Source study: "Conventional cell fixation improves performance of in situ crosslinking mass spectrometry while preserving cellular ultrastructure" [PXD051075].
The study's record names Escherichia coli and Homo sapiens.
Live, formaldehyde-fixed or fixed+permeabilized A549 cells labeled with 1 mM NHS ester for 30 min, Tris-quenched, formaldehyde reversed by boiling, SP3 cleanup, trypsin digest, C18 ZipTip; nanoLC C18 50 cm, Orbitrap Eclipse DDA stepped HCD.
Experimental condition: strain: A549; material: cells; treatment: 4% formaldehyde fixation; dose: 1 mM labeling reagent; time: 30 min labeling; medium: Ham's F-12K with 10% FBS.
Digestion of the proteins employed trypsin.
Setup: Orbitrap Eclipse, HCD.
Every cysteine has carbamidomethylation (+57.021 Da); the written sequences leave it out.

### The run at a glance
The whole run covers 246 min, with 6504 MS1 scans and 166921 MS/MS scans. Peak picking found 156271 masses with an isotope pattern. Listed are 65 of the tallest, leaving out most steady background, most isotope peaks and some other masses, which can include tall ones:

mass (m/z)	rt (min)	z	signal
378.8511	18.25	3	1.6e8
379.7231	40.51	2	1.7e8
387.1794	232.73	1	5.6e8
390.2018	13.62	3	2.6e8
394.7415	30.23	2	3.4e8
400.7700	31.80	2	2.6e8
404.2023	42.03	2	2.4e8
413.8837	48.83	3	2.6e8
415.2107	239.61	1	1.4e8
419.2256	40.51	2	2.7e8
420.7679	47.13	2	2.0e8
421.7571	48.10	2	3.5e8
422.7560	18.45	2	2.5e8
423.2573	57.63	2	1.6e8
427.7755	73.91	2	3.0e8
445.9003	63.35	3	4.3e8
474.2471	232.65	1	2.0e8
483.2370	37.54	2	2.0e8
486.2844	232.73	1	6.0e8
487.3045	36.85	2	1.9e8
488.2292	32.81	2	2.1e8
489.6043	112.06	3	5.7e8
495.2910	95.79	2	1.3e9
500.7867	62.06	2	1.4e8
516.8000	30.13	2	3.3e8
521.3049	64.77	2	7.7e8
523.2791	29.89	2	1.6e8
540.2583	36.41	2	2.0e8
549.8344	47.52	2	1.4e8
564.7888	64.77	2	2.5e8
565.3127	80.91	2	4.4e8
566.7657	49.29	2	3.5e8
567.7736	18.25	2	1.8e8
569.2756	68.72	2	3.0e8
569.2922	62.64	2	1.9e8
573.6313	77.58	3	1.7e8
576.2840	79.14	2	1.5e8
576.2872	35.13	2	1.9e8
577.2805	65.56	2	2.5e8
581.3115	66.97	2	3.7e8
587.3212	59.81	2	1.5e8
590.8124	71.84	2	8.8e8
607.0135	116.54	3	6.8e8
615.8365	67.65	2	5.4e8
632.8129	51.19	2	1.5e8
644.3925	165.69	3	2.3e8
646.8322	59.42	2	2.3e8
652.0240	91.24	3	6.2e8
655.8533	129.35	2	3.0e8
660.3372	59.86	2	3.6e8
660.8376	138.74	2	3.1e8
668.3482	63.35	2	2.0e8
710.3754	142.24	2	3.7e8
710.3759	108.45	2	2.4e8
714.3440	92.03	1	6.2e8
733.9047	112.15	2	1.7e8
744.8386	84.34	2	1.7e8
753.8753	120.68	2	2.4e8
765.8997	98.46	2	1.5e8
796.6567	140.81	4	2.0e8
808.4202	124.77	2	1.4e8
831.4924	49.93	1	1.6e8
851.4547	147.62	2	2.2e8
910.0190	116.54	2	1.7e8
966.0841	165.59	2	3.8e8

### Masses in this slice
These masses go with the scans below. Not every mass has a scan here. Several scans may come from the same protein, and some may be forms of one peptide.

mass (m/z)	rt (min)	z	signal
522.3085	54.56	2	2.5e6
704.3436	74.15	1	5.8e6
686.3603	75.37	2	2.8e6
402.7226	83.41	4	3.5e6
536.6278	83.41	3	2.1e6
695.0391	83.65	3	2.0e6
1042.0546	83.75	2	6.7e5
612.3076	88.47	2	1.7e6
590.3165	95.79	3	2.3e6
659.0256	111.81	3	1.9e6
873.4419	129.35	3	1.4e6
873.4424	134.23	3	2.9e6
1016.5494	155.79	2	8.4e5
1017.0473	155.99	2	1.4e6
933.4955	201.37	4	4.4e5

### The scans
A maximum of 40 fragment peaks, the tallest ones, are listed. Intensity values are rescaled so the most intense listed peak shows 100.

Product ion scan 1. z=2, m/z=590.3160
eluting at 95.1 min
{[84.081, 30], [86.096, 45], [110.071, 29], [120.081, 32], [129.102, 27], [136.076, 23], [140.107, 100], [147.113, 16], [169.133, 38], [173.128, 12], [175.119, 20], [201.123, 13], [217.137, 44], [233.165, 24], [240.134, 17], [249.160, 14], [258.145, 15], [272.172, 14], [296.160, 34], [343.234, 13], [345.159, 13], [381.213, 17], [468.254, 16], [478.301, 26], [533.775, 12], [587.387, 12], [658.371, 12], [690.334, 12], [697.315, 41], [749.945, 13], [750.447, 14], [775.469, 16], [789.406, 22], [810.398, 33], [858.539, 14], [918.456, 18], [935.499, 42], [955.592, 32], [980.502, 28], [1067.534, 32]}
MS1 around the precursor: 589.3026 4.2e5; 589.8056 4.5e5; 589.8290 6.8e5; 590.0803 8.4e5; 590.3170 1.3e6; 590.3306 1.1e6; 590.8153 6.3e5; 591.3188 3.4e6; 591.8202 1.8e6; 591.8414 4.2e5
ID: LMCK[+56.0262]PIFSK
Estimated confidence: good, 85%
Other candidates: -
From: Eukaryotic translation initiation factor 2 subunit 3 (EIF2S3, P41091)
Assignments:
{[84.081, 30] "imm. K-NH3", [86.096, 45] "imm. L/I", [110.071, 29] "unassigned", [120.081, 32] "imm. F", [129.102, 27] "y1-H2O", [136.076, 23] "unassigned", [140.107, 100] "unassigned", [147.113, 16] "y1", [169.133, 38] "unassigned", [173.128, 12] "unassigned", [175.119, 20] "unassigned", [201.123, 13] "unassigned", [217.137, 44] "a2", [233.165, 24] "unassigned", [240.134, 17] "unassigned", [249.160, 14] "unassigned", [258.145, 15] "unassigned", [272.172, 14] "unassigned", [296.160, 34] "unassigned", [343.234, 13] "unassigned", [345.159, 13] "unassigned", [381.213, 17] "y3", [468.254, 16] "y7^2+", [478.301, 26] "unassigned", [533.775, 12] "y8^2+", [587.387, 12] "unassigned", [658.371, 12] "unassigned", [690.334, 12] "unassigned", [697.315, 41] "unassigned", [749.945, 13] "unassigned", [750.447, 14] "unassigned", [775.469, 16] "y6", [789.406, 22] "unassigned", [810.398, 33] "unassigned", [858.539, 14] "unassigned", [918.456, 18] "unassigned", [935.499, 42] "y7", [955.592, 32] "unassigned", [980.502, 28] "unassigned", [1067.534, 32] "unassigned"}

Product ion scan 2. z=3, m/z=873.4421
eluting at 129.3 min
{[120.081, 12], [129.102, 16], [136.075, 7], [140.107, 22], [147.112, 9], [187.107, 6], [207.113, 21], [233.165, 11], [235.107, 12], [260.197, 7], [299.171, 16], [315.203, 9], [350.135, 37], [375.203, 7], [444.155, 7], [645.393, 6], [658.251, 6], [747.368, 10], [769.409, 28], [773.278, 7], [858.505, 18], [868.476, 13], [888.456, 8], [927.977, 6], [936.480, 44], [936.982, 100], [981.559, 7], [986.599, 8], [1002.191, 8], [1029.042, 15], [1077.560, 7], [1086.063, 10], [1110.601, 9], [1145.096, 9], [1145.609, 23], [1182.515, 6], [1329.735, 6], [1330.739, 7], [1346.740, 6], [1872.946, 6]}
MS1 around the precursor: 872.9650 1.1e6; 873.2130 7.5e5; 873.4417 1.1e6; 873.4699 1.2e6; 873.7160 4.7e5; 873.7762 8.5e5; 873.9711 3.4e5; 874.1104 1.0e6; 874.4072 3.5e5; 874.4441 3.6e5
ID: SFDVNK[+56.0262]PGCEVDDLKGGVAGGSILK
Estimated confidence: tentative, 40%
Other candidates: -
From: Eukaryotic translation initiation factor 2 subunit 3 (EIF2S3, P41091) (or a close relative), if the peptide is right
Assignments:
{[120.081, 12] "imm. F", [129.102, 16] "y1-H2O", [136.075, 7] "unassigned", [140.107, 22] "unassigned", [147.112, 9] "y1", [187.107, 6] "unassigned", [207.113, 21] "a2", [233.165, 11] "unassigned", [235.107, 12] "b2", [260.197, 7] "y2", [299.171, 16] "unassigned", [315.203, 9] "unassigned", [350.135, 37] "b3", [375.203, 7] "unassigned", [444.155, 7] "internal PGCE", [645.393, 6] "y7", [658.251, 6] "internal PGCEVD", [747.368, 10] "b6", [769.409, 28] "unassigned", [773.278, 7] "unassigned", [858.505, 18] "y10", [868.476, 13] "unassigned", [888.456, 8] "unassigned", [927.977, 6] "unassigned", [936.480, 44] "y19^2+", [936.982, 100] "unassigned", [981.559, 7] "unassigned", [986.599, 8] "y11", [1002.191, 8] "unassigned", [1029.042, 15] "unassigned", [1077.560, 7] "unassigned", [1086.063, 10] "unassigned", [1110.601, 9] "unassigned", [1145.096, 9] "unassigned", [1145.609, 23] "unassigned", [1182.515, 6] "unassigned", [1329.735, 6] "y14", [1330.739, 7] "y14 iso1", [1346.740, 6] "unassigned", [1872.946, 6] "unassigned"}

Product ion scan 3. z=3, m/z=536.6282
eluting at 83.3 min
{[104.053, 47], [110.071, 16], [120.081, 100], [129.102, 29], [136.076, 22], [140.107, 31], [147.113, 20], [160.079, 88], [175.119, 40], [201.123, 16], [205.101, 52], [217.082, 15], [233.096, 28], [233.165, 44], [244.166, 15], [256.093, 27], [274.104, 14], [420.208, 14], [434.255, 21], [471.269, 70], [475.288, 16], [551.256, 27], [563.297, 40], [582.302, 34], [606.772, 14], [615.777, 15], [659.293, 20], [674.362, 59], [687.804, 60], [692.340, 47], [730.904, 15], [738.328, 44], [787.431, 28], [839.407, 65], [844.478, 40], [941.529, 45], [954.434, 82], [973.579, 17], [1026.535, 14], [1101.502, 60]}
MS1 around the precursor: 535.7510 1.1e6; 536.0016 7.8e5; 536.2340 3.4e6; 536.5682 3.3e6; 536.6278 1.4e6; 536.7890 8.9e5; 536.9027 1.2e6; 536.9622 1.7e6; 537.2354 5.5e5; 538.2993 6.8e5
ID: FLK[+56.0262]HWDHLTQVK
Estimated confidence: fair, 75%
Other candidates: -
From: Enoyl-CoA hydratase, mitochondrial (ECHS1, P30084), if the peptide is right
Assignments:
{[104.053, 47] "unassigned", [110.071, 16] "imm. H", [120.081, 100] "imm. F", [129.102, 29] "y1-H2O", [136.076, 22] "unassigned", [140.107, 31] "unassigned", [147.113, 20] "y1", [160.079, 88] "unassigned", [175.119, 40] "unassigned", [201.123, 16] "unassigned", [205.101, 52] "unassigned", [217.082, 15] "unassigned", [233.096, 28] "unassigned", [233.165, 44] "a2", [244.166, 15] "unassigned", [256.093, 27] "unassigned", [274.104, 14] "unassigned", [420.208, 14] "unassigned", [434.255, 21] "unassigned", [471.269, 70] "unassigned", [475.288, 16] "y4", [551.256, 27] "unassigned", [563.297, 40] "unassigned", [582.302, 34] "y9^2+", [606.772, 14] "unassigned", [615.777, 15] "unassigned", [659.293, 20] "unassigned", [674.362, 59] "y10^2+", [687.804, 60] "unassigned", [692.340, 47] "unassigned", [730.904, 15] "y11^2+", [738.328, 44] "unassigned", [787.431, 28] "unassigned", [839.407, 65] "unassigned", [844.478, 40] "unassigned", [941.529, 45] "unassigned", [954.434, 82] "unassigned", [973.579, 17] "unassigned", [1026.535, 14] "y8", [1101.502, 60] "unassigned"}

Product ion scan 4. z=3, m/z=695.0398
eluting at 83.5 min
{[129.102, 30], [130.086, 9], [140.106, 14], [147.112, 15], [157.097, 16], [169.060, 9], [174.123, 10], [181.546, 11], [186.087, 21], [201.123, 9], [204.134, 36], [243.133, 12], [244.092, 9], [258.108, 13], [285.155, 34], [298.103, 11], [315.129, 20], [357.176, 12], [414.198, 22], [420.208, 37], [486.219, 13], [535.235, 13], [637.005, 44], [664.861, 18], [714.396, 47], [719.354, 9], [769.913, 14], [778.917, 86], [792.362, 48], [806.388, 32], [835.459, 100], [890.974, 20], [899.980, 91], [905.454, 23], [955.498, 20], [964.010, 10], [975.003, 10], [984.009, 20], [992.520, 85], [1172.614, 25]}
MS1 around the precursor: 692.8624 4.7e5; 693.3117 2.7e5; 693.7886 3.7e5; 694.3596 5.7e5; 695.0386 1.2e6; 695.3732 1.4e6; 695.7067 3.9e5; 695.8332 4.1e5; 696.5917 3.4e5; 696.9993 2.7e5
ID: VGQEIEVRPGIVSK[+56.0262]DSEGK
Estimated confidence: good, 90%
Other candidates: -
From: Eukaryotic translation initiation factor 2 subunit 3 (EIF2S3, P41091)
Assignments:
{[129.102, 30] "a2", [130.086, 9] "y1-NH3", [140.106, 14] "unassigned", [147.112, 15] "y1", [157.097, 16] "b2", [169.060, 9] "unassigned", [174.123, 10] "unassigned", [181.546, 11] "unassigned", [186.087, 21] "internal GQ", [201.123, 9] "unassigned", [204.134, 36] "y2", [243.133, 12] "internal EI", [244.092, 9] "unassigned", [258.108, 13] "internal QE", [285.155, 34] "b3", [298.103, 11] "unassigned", [315.129, 20] "internal GQE", [357.176, 12] "unassigned", [414.198, 22] "b4", [420.208, 37] "y4", [486.219, 13] "unassigned", [535.235, 13] "y5", [637.005, 44] "unassigned", [664.861, 18] "y12^2+", [714.396, 47] "y13^2+", [719.354, 9] "y6", [769.913, 14] "y14-H2O^2+", [778.917, 86] "y14^2+", [792.362, 48] "unassigned", [806.388, 32] "y7", [835.459, 100] "y15^2+", [890.974, 20] "y16-H2O^2+", [899.980, 91] "y16^2+", [905.454, 23] "y8", [955.498, 20] "y17-NH3^2+", [964.010, 10] "y17^2+", [975.003, 10] "unassigned", [984.009, 20] "y18-NH3^2+", [992.520, 85] "y18^2+", [1172.614, 25] "y11"}

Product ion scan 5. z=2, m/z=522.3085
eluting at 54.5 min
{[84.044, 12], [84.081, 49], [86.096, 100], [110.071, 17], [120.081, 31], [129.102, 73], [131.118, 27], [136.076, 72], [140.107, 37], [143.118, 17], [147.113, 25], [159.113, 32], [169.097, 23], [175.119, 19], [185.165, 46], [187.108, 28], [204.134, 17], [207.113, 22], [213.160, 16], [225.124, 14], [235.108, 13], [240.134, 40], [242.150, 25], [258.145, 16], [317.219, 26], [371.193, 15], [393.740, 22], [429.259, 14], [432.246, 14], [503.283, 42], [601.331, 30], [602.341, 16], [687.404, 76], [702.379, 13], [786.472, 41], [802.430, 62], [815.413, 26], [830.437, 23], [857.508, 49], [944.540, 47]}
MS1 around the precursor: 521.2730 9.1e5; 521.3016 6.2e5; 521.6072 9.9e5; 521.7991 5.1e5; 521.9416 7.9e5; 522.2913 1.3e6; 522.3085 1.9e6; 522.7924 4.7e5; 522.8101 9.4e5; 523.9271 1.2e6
ID: VSAVK[+56.0262]ADLGK
Estimated confidence: good, 90%
Other candidates: -
From: Eukaryotic translation initiation factor 2 subunit 3 (EIF2S3, P41091) (or a close relative)
Assignments:
{[84.044, 12] "unassigned", [84.081, 49] "imm. K-NH3", [86.096, 100] "imm. L/I", [110.071, 17] "unassigned", [120.081, 31] "unassigned", [129.102, 73] "y1-H2O", [131.118, 27] "unassigned", [136.076, 72] "unassigned", [140.107, 37] "unassigned", [143.118, 17] "unassigned", [147.113, 25] "y1", [159.113, 32] "a2", [169.097, 23] "b2-H2O", [175.119, 19] "unassigned", [185.165, 46] "unassigned", [187.108, 28] "b2", [204.134, 17] "y2", [207.113, 22] "unassigned", [213.160, 16] "unassigned", [225.124, 14] "unassigned", [235.108, 13] "unassigned", [240.134, 40] "b3-H2O", [242.150, 25] "unassigned", [258.145, 16] "b3", [317.219, 26] "y3", [371.193, 15] "internal K[+56.0262]AD", [393.740, 22] "y7^2+", [429.259, 14] "y8^2+", [432.246, 14] "y4", [503.283, 42] "y5", [601.331, 30] "unassigned", [602.341, 16] "unassigned", [687.404, 76] "y6", [702.379, 13] "unassigned", [786.472, 41] "y7", [802.430, 62] "unassigned", [815.413, 26] "unassigned", [830.437, 23] "unassigned", [857.508, 49] "y8", [944.540, 47] "y9"}

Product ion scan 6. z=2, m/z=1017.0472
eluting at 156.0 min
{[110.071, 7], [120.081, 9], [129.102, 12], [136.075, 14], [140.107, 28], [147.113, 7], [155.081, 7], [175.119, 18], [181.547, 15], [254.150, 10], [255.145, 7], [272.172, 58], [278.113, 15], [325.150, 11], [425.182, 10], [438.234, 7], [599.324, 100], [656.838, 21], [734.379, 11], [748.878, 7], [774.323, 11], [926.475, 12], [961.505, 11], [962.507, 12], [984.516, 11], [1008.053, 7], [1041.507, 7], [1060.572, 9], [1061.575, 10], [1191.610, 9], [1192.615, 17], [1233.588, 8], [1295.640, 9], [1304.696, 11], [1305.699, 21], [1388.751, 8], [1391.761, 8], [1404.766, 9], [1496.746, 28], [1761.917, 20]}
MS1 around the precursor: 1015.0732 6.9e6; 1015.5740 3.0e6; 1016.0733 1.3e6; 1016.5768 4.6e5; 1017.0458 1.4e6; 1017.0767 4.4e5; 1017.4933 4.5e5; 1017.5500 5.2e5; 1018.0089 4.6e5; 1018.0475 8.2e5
ID: LSK[+56.0262]NEVLMVNIGSLSTGGR at M+2
Estimated confidence: speculative, 25%
Other candidates: LSK[+56.0262]N[+0.9840]EVLMVNIGSLSTGGR at M+1 - speculative, 15%
Deamidation and a 13C precursor both add about 1 Da.
From: Eukaryotic translation initiation factor 2 subunit 3 (EIF2S3, P41091) (or a close relative), if the peptide is right
Assignments for the first candidate:
{[110.071, 7] "unassigned", [120.081, 9] "unassigned", [129.102, 12] "unassigned", [136.075, 14] "unassigned", [140.107, 28] "unassigned", [147.113, 7] "unassigned", [155.081, 7] "unassigned", [175.119, 18] "y1", [181.547, 15] "unassigned", [254.150, 10] "unassigned", [255.145, 7] "unassigned", [272.172, 58] "unassigned", [278.113, 15] "unassigned", [325.150, 11] "unassigned", [425.182, 10] "unassigned", [438.234, 7] "unassigned", [599.324, 100] "unassigned", [656.838, 21] "unassigned", [734.379, 11] "y8", [748.878, 7] "unassigned", [774.323, 11] "unassigned", [926.475, 12] "unassigned", [961.505, 11] "y10", [962.507, 12] "y10 iso1", [984.516, 11] "unassigned", [1008.053, 7] "unassigned", [1041.507, 7] "unassigned", [1060.572, 9] "y11", [1061.575, 10] "y11 iso1", [1191.610, 9] "y12", [1192.615, 17] "y12 iso1", [1233.588, 8] "unassigned", [1295.640, 9] "unassigned", [1304.696, 11] "y13", [1305.699, 21] "y13 iso1", [1388.751, 8] "unassigned", [1391.761, 8] "unassigned", [1404.766, 9] "unassigned", [1496.746, 28] "unassigned", [1761.917, 20] "unassigned"}

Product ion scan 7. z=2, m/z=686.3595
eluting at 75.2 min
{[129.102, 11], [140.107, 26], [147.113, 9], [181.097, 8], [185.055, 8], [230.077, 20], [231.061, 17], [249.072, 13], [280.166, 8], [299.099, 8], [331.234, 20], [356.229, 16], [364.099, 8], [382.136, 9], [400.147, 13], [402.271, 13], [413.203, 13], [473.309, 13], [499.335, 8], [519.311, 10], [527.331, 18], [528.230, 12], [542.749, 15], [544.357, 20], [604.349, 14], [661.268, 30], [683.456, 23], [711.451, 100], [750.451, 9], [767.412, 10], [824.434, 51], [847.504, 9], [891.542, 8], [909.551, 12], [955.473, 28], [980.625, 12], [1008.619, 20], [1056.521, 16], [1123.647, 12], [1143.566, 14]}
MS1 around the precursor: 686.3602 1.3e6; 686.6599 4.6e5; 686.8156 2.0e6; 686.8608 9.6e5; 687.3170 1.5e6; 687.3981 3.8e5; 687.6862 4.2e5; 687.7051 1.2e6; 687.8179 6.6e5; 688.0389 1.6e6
ID: RGVTIK[+56.0262]PTVDDD
Estimated confidence: tentative, 40%
Other candidates: -
From: Eukaryotic translation initiation factor 2 subunit 3 (EIF2S3, P41091) (or a close relative), if the peptide is right
Assignments:
{[129.102, 11] "unassigned", [140.107, 26] "unassigned", [147.113, 9] "unassigned", [181.097, 8] "unassigned", [185.055, 8] "unassigned", [230.077, 20] "unassigned", [231.061, 17] "y2-H2O", [249.072, 13] "y2", [280.166, 8] "unassigned", [299.099, 8] "unassigned", [331.234, 20] "unassigned", [356.229, 16] "b6^2+", [364.099, 8] "y3", [382.136, 9] "unassigned", [400.147, 13] "unassigned", [402.271, 13] "unassigned", [413.203, 13] "internal PTVD", [473.309, 13] "unassigned", [499.335, 8] "a5", [519.311, 10] "unassigned", [527.331, 18] "b5", [528.230, 12] "internal PTVDD", [542.749, 15] "unassigned", [544.357, 20] "unassigned", [604.349, 14] "unassigned", [661.268, 30] "y6", [683.456, 23] "a6", [711.451, 100] "b6", [750.451, 9] "unassigned", [767.412, 10] "unassigned", [824.434, 51] "unassigned", [847.504, 9] "unassigned", [891.542, 8] "b8-H2O", [909.551, 12] "b8", [955.473, 28] "unassigned", [980.625, 12] "a9", [1008.619, 20] "b9", [1056.521, 16] "unassigned", [1123.647, 12] "b10", [1143.566, 14] "unassigned"}

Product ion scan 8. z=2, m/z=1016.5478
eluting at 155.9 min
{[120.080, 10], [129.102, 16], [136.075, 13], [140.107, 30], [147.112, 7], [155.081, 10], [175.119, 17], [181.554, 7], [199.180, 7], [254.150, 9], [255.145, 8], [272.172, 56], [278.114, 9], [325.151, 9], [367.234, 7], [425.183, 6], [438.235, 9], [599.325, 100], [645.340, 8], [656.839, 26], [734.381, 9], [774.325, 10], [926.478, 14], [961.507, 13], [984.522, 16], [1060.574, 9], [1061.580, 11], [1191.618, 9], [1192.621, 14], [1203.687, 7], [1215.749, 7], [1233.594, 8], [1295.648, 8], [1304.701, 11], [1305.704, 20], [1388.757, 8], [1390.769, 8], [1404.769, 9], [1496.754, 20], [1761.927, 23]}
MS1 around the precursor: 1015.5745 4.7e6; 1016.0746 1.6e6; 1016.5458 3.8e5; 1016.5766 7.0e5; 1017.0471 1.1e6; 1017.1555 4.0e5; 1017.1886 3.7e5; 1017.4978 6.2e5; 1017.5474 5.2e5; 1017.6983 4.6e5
ID: LSK[+56.0262]NEVLMVNIGSLSTGGR at M+1
Estimated confidence: tentative, 40%
Other candidates: -
From: Eukaryotic translation initiation factor 2 subunit 3 (EIF2S3, P41091) (or a close relative), if the peptide is right
Assignments:
{[120.080, 10] "unassigned", [129.102, 16] "unassigned", [136.075, 13] "unassigned", [140.107, 30] "unassigned", [147.112, 7] "unassigned", [155.081, 10] "unassigned", [175.119, 17] "y1", [181.554, 7] "unassigned", [199.180, 7] "unassigned", [254.150, 9] "unassigned", [255.145, 8] "unassigned", [272.172, 56] "unassigned", [278.114, 9] "unassigned", [325.151, 9] "unassigned", [367.234, 7] "b3-H2O", [425.183, 6] "unassigned", [438.235, 9] "unassigned", [599.325, 100] "unassigned", [645.340, 8] "unassigned", [656.839, 26] "unassigned", [734.381, 9] "y8", [774.325, 10] "unassigned", [926.478, 14] "unassigned", [961.507, 13] "y10", [984.522, 16] "unassigned", [1060.574, 9] "y11", [1061.580, 11] "y11 iso1", [1191.618, 9] "y12", [1192.621, 14] "y12 iso1", [1203.687, 7] "unassigned", [1215.749, 7] "unassigned", [1233.594, 8] "unassigned", [1295.648, 8] "unassigned", [1304.701, 11] "y13", [1305.704, 20] "y13 iso1", [1388.757, 8] "unassigned", [1390.769, 8] "unassigned", [1404.769, 9] "unassigned", [1496.754, 20] "unassigned", [1761.927, 23] "unassigned"}

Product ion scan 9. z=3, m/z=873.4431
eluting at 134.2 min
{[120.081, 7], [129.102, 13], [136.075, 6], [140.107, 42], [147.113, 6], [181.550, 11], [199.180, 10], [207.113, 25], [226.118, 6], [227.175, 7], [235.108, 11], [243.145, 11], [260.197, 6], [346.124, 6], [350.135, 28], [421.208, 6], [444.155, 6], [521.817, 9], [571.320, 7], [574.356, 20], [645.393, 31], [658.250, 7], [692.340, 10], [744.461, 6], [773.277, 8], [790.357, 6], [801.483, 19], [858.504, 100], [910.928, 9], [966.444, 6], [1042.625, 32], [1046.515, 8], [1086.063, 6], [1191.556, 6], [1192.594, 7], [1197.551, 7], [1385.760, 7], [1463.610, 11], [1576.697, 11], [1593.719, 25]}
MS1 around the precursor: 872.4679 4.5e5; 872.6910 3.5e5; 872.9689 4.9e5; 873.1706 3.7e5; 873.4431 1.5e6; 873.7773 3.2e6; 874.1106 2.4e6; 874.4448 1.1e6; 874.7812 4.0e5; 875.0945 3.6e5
ID: SFDVNKPGCEVDDLK[+56.0262]GGVAGGSILK
Estimated confidence: good, 90%
Other candidates: -
From: Eukaryotic translation initiation factor 2 subunit 3 (EIF2S3, P41091) (or a close relative)
Assignments:
{[120.081, 7] "imm. F", [129.102, 13] "y1-H2O", [136.075, 6] "unassigned", [140.107, 42] "unassigned", [147.113, 6] "y1", [181.550, 11] "unassigned", [199.180, 10] "internal IL-CO", [207.113, 25] "a2", [226.118, 6] "unassigned", [227.175, 7] "internal IL", [235.108, 11] "b2", [243.145, 11] "internal NK", [260.197, 6] "y2", [346.124, 6] "unassigned", [350.135, 28] "b3", [421.208, 6] "unassigned", [444.155, 6] "internal PGCE", [521.817, 9] "y11^2+", [571.320, 7] "unassigned", [574.356, 20] "y6", [645.393, 31] "y7", [658.250, 7] "internal PGCEVD", [692.340, 10] "unassigned", [744.461, 6] "y8", [773.277, 8] "unassigned", [790.357, 6] "unassigned", [801.483, 19] "y9", [858.504, 100] "y10", [910.928, 9] "unassigned", [966.444, 6] "unassigned", [1042.625, 32] "y11", [1046.515, 8] "unassigned", [1086.063, 6] "unassigned", [1191.556, 6] "unassigned", [1192.594, 7] "unassigned", [1197.551, 7] "unassigned", [1385.760, 7] "y14", [1463.610, 11] "b13", [1576.697, 11] "b14", [1593.719, 25] "unassigned"}

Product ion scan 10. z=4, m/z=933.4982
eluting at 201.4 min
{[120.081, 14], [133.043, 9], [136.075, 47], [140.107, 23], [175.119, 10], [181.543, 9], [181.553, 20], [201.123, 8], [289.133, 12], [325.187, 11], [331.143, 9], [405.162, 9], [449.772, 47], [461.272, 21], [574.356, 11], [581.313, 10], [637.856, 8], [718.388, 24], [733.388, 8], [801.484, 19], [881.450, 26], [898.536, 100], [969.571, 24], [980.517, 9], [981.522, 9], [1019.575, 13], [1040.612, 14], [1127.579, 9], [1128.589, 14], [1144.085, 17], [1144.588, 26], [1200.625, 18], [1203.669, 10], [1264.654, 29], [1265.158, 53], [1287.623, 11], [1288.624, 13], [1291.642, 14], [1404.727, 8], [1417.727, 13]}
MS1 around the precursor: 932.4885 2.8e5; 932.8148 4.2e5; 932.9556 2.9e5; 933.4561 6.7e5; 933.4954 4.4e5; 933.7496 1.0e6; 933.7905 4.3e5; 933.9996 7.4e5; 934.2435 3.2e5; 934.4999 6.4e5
ID: LMCKPIFSK[+56.0262]IVSLFAEHNDLQYAAPGGLIGVGTK
Estimated confidence: speculative, 25%
Other candidates: LMCK[+56.0262]PIFSKIVSLFAEHNDLQYAAPGGLIGVGTK - speculative, 10%
The site of the modification is ambiguous.
From: Eukaryotic translation initiation factor 2 subunit 3 (EIF2S3, P41091), if the peptide is right
Assignments for the first candidate:
{[120.081, 14] "imm. F", [133.043, 9] "imm. C(cam)", [136.075, 47] "imm. Y", [140.107, 23] "unassigned", [175.119, 10] "unassigned", [181.543, 9] "unassigned", [181.553, 20] "unassigned", [201.123, 8] "internal SL", [289.133, 12] "internal CK", [325.187, 11] "internal PGGL", [331.143, 9] "unassigned", [405.162, 9] "b3", [449.772, 47] "y10^2+", [461.272, 21] "y5", [574.356, 11] "y6", [581.313, 10] "b9^2+", [637.856, 8] "b10^2+", [718.388, 24] "unassigned", [733.388, 8] "unassigned", [801.484, 19] "y9", [881.450, 26] "unassigned", [898.536, 100] "y10", [969.571, 24] "y11", [980.517, 9] "unassigned", [981.522, 9] "unassigned", [1019.575, 13] "unassigned", [1040.612, 14] "y12", [1127.579, 9] "y22-NH3^2+", [1128.589, 14] "unassigned", [1144.085, 17] "b19^2+", [1144.588, 26] "b9-NH3", [1200.625, 18] "b20^2+", [1203.669, 10] "y13", [1264.654, 29] "b21^2+", [1265.158, 53] "b21^2+ iso1", [1287.623, 11] "unassigned", [1288.624, 13] "unassigned", [1291.642, 14] "unassigned", [1404.727, 8] "unassigned", [1417.727, 13] "unassigned"}

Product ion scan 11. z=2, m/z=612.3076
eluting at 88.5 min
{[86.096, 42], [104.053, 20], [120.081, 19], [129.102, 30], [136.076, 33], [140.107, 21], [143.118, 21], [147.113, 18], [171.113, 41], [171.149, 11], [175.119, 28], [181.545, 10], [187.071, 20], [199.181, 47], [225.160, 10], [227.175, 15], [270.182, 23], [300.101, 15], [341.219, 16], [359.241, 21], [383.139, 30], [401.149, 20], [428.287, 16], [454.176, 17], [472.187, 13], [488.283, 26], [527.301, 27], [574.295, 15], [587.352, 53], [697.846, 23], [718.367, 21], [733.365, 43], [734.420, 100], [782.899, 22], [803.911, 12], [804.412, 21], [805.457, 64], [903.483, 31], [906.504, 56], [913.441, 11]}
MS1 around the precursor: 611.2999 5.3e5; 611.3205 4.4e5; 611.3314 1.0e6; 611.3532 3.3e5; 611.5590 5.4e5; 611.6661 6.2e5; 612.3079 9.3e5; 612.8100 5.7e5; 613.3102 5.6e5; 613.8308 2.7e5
ID: EGMTAFVEK[+56.0262]R
Estimated confidence: good, 90%
Other candidates: -
From: Enoyl-CoA hydratase, mitochondrial (ECHS1, P30084)
Assignments:
{[86.096, 42] "unassigned", [104.053, 20] "imm. M", [120.081, 19] "imm. F", [129.102, 30] "unassigned", [136.076, 33] "unassigned", [140.107, 21] "unassigned", [143.118, 21] "unassigned", [147.113, 18] "unassigned", [171.113, 41] "unassigned", [171.149, 11] "unassigned", [175.119, 28] "y1", [181.545, 10] "unassigned", [187.071, 20] "b2", [199.181, 47] "unassigned", [225.160, 10] "unassigned", [227.175, 15] "unassigned", [270.182, 23] "unassigned", [300.101, 15] "b3-H2O", [341.219, 16] "unassigned", [359.241, 21] "y2", [383.139, 30] "unassigned", [401.149, 20] "b4-H2O", [428.287, 16] "unassigned", [454.176, 17] "unassigned", [472.187, 13] "b5-H2O", [488.283, 26] "y3", [527.301, 27] "unassigned", [574.295, 15] "unassigned", [587.352, 53] "y4", [697.846, 23] "unassigned", [718.367, 21] "unassigned", [733.365, 43] "unassigned", [734.420, 100] "y5", [782.899, 22] "unassigned", [803.911, 12] "unassigned", [804.412, 21] "unassigned", [805.457, 64] "y6", [903.483, 31] "unassigned", [906.504, 56] "y7", [913.441, 11] "unassigned"}

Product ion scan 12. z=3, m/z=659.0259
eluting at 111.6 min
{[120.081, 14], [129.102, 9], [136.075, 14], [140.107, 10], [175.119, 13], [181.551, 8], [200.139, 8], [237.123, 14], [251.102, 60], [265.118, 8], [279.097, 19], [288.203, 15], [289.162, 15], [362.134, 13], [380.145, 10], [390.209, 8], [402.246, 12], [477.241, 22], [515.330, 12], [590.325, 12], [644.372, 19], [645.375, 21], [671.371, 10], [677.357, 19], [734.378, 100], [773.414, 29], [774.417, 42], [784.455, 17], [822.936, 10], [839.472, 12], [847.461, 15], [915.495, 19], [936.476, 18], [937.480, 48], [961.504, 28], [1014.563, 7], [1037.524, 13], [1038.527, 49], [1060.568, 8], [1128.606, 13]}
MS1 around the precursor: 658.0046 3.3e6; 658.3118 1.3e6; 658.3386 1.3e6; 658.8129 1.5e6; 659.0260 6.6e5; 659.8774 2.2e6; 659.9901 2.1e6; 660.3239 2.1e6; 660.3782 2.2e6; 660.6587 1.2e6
ID: LSKNEVLMVNIGSLSTGGR
Estimated confidence: firm, 99%
Other candidates: -
From: Eukaryotic translation initiation factor 2 subunit 3 (EIF2S3, P41091) (or a close relative)
Assignments:
{[120.081, 14] "unassigned", [129.102, 9] "unassigned", [136.075, 14] "unassigned", [140.107, 10] "unassigned", [175.119, 13] "y1", [181.551, 8] "unassigned", [200.139, 8] "unassigned", [237.123, 14] "unassigned", [251.102, 60] "unassigned", [265.118, 8] "unassigned", [279.097, 19] "unassigned", [288.203, 15] "unassigned", [289.162, 15] "y3", [362.134, 13] "unassigned", [380.145, 10] "unassigned", [390.209, 8] "y4", [402.246, 12] "unassigned", [477.241, 22] "y5", [515.330, 12] "unassigned", [590.325, 12] "y6", [644.372, 19] "unassigned", [645.375, 21] "unassigned", [671.371, 10] "b6", [677.357, 19] "y7", [734.378, 100] "y8", [773.414, 29] "unassigned", [774.417, 42] "unassigned", [784.455, 17] "b7", [822.936, 10] "unassigned", [839.472, 12] "unassigned", [847.461, 15] "y9", [915.495, 19] "b8", [936.476, 18] "unassigned", [937.480, 48] "unassigned", [961.504, 28] "y10", [1014.563, 7] "b9", [1037.524, 13] "unassigned", [1038.527, 49] "unassigned", [1060.568, 8] "y11", [1128.606, 13] "b10"}
Likely also present: DYTYEELLNR [z=2] - b2 279.097, b3 380.145, y3 402.246, y4 515.330, y5 644.372, y6 773.414, y7 936.476, y8 1037.524

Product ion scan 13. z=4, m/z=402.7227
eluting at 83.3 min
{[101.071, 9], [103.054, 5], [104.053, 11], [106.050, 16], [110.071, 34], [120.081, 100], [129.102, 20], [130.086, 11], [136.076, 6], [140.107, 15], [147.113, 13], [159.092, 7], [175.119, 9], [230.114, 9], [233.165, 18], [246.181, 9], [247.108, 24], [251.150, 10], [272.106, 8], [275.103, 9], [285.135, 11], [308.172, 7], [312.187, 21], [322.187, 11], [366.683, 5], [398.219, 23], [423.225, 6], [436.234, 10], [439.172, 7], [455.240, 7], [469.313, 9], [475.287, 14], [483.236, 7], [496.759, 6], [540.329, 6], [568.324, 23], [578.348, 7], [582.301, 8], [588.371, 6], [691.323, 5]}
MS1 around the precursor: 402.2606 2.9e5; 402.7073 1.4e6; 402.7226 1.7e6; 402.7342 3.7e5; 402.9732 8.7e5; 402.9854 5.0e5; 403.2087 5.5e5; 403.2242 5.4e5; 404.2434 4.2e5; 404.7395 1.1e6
ID: FLK[+56.0262]HWDHLTQVK
Estimated confidence: speculative, 35%
Other candidates: -
From: Enoyl-CoA hydratase, mitochondrial (ECHS1, P30084), if the peptide is right
Assignments:
{[101.071, 9] "imm. Q", [103.054, 5] "unassigned", [104.053, 11] "unassigned", [106.050, 16] "unassigned", [110.071, 34] "imm. H", [120.081, 100] "imm. F", [129.102, 20] "y1-H2O", [130.086, 11] "y1-NH3", [136.076, 6] "unassigned", [140.107, 15] "unassigned", [147.113, 13] "y1", [159.092, 7] "imm. W", [175.119, 9] "unassigned", [230.114, 9] "internal TQ", [233.165, 18] "a2", [246.181, 9] "y2", [247.108, 24] "unassigned", [251.150, 10] "internal HL", [272.106, 8] "unassigned", [275.103, 9] "unassigned", [285.135, 11] "unassigned", [308.172, 7] "unassigned", [312.187, 21] "unassigned", [322.187, 11] "internal K[+56.0262]H", [366.683, 5] "unassigned", [398.219, 23] "precursor-H2O^4+", [423.225, 6] "unassigned", [436.234, 10] "unassigned", [439.172, 7] "internal HWD", [455.240, 7] "unassigned", [469.313, 9] "unassigned", [475.287, 14] "y4", [483.236, 7] "unassigned", [496.759, 6] "unassigned", [540.329, 6] "unassigned", [568.324, 23] "unassigned", [578.348, 7] "unassigned", [582.301, 8] "y9^2+", [588.371, 6] "y5", [691.323, 5] "unassigned"}

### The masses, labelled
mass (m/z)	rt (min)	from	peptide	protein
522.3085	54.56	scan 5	VSAVK[+56.0262]ADLGK	EIF2S3 (or a close relative)
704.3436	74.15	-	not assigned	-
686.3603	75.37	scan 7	RGVTIK[+56.0262]PTVDDD (only a guess)	EIF2S3 (or a close relative), if the peptide is right
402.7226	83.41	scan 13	FLK[+56.0262]HWDHLTQVK (only a guess)	ECHS1, if the peptide is right
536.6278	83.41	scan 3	FLK[+56.0262]HWDHLTQVK (uncertain)	ECHS1, if the peptide is right
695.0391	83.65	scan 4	VGQEIEVRPGIVSK[+56.0262]DSEGK	EIF2S3
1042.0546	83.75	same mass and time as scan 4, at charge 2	VGQEIEVRPGIVSK[+56.0262]DSEGK	EIF2S3
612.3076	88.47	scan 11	EGMTAFVEK[+56.0262]R	ECHS1
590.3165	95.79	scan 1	LMCK[+56.0262]PIFSK	EIF2S3
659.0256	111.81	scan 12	LSKNEVLMVNIGSLSTGGR	EIF2S3 (or a close relative)
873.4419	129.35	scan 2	SFDVNK[+56.0262]PGCEVDDLKGGVAGGSILK (only a guess)	EIF2S3 (or a close relative), if the peptide is right
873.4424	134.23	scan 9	SFDVNKPGCEVDDLK[+56.0262]GGVAGGSILK	EIF2S3 (or a close relative)
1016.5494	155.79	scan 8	LSK[+56.0262]NEVLMVNIGSLSTGGR at M+1 (only a guess)	EIF2S3 (or a close relative), if the peptide is right
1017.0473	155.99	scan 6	LSK[+56.0262]NEVLMVNIGSLSTGGR at M+2 (only a guess)	EIF2S3 (or a close relative), if the peptide is right
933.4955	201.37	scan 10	LMCKPIFSK[+56.0262]IVSLFAEHNDLQYAAPGGLIGVGTK (only a guess)	EIF2S3, if the peptide is right

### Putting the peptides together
- Scans 1, 4, 5, 9 and 12: 5 peptides of Eukaryotic translation initiation factor 2 subunit 3 (EIF2S3, P41091). These scans cover residues 261-285, 290-317 and 398-426 of its 472 residues. 3 of the peptides could also come from a close relative. Scans 2, 6, 7, 8 and 10 may belong here too.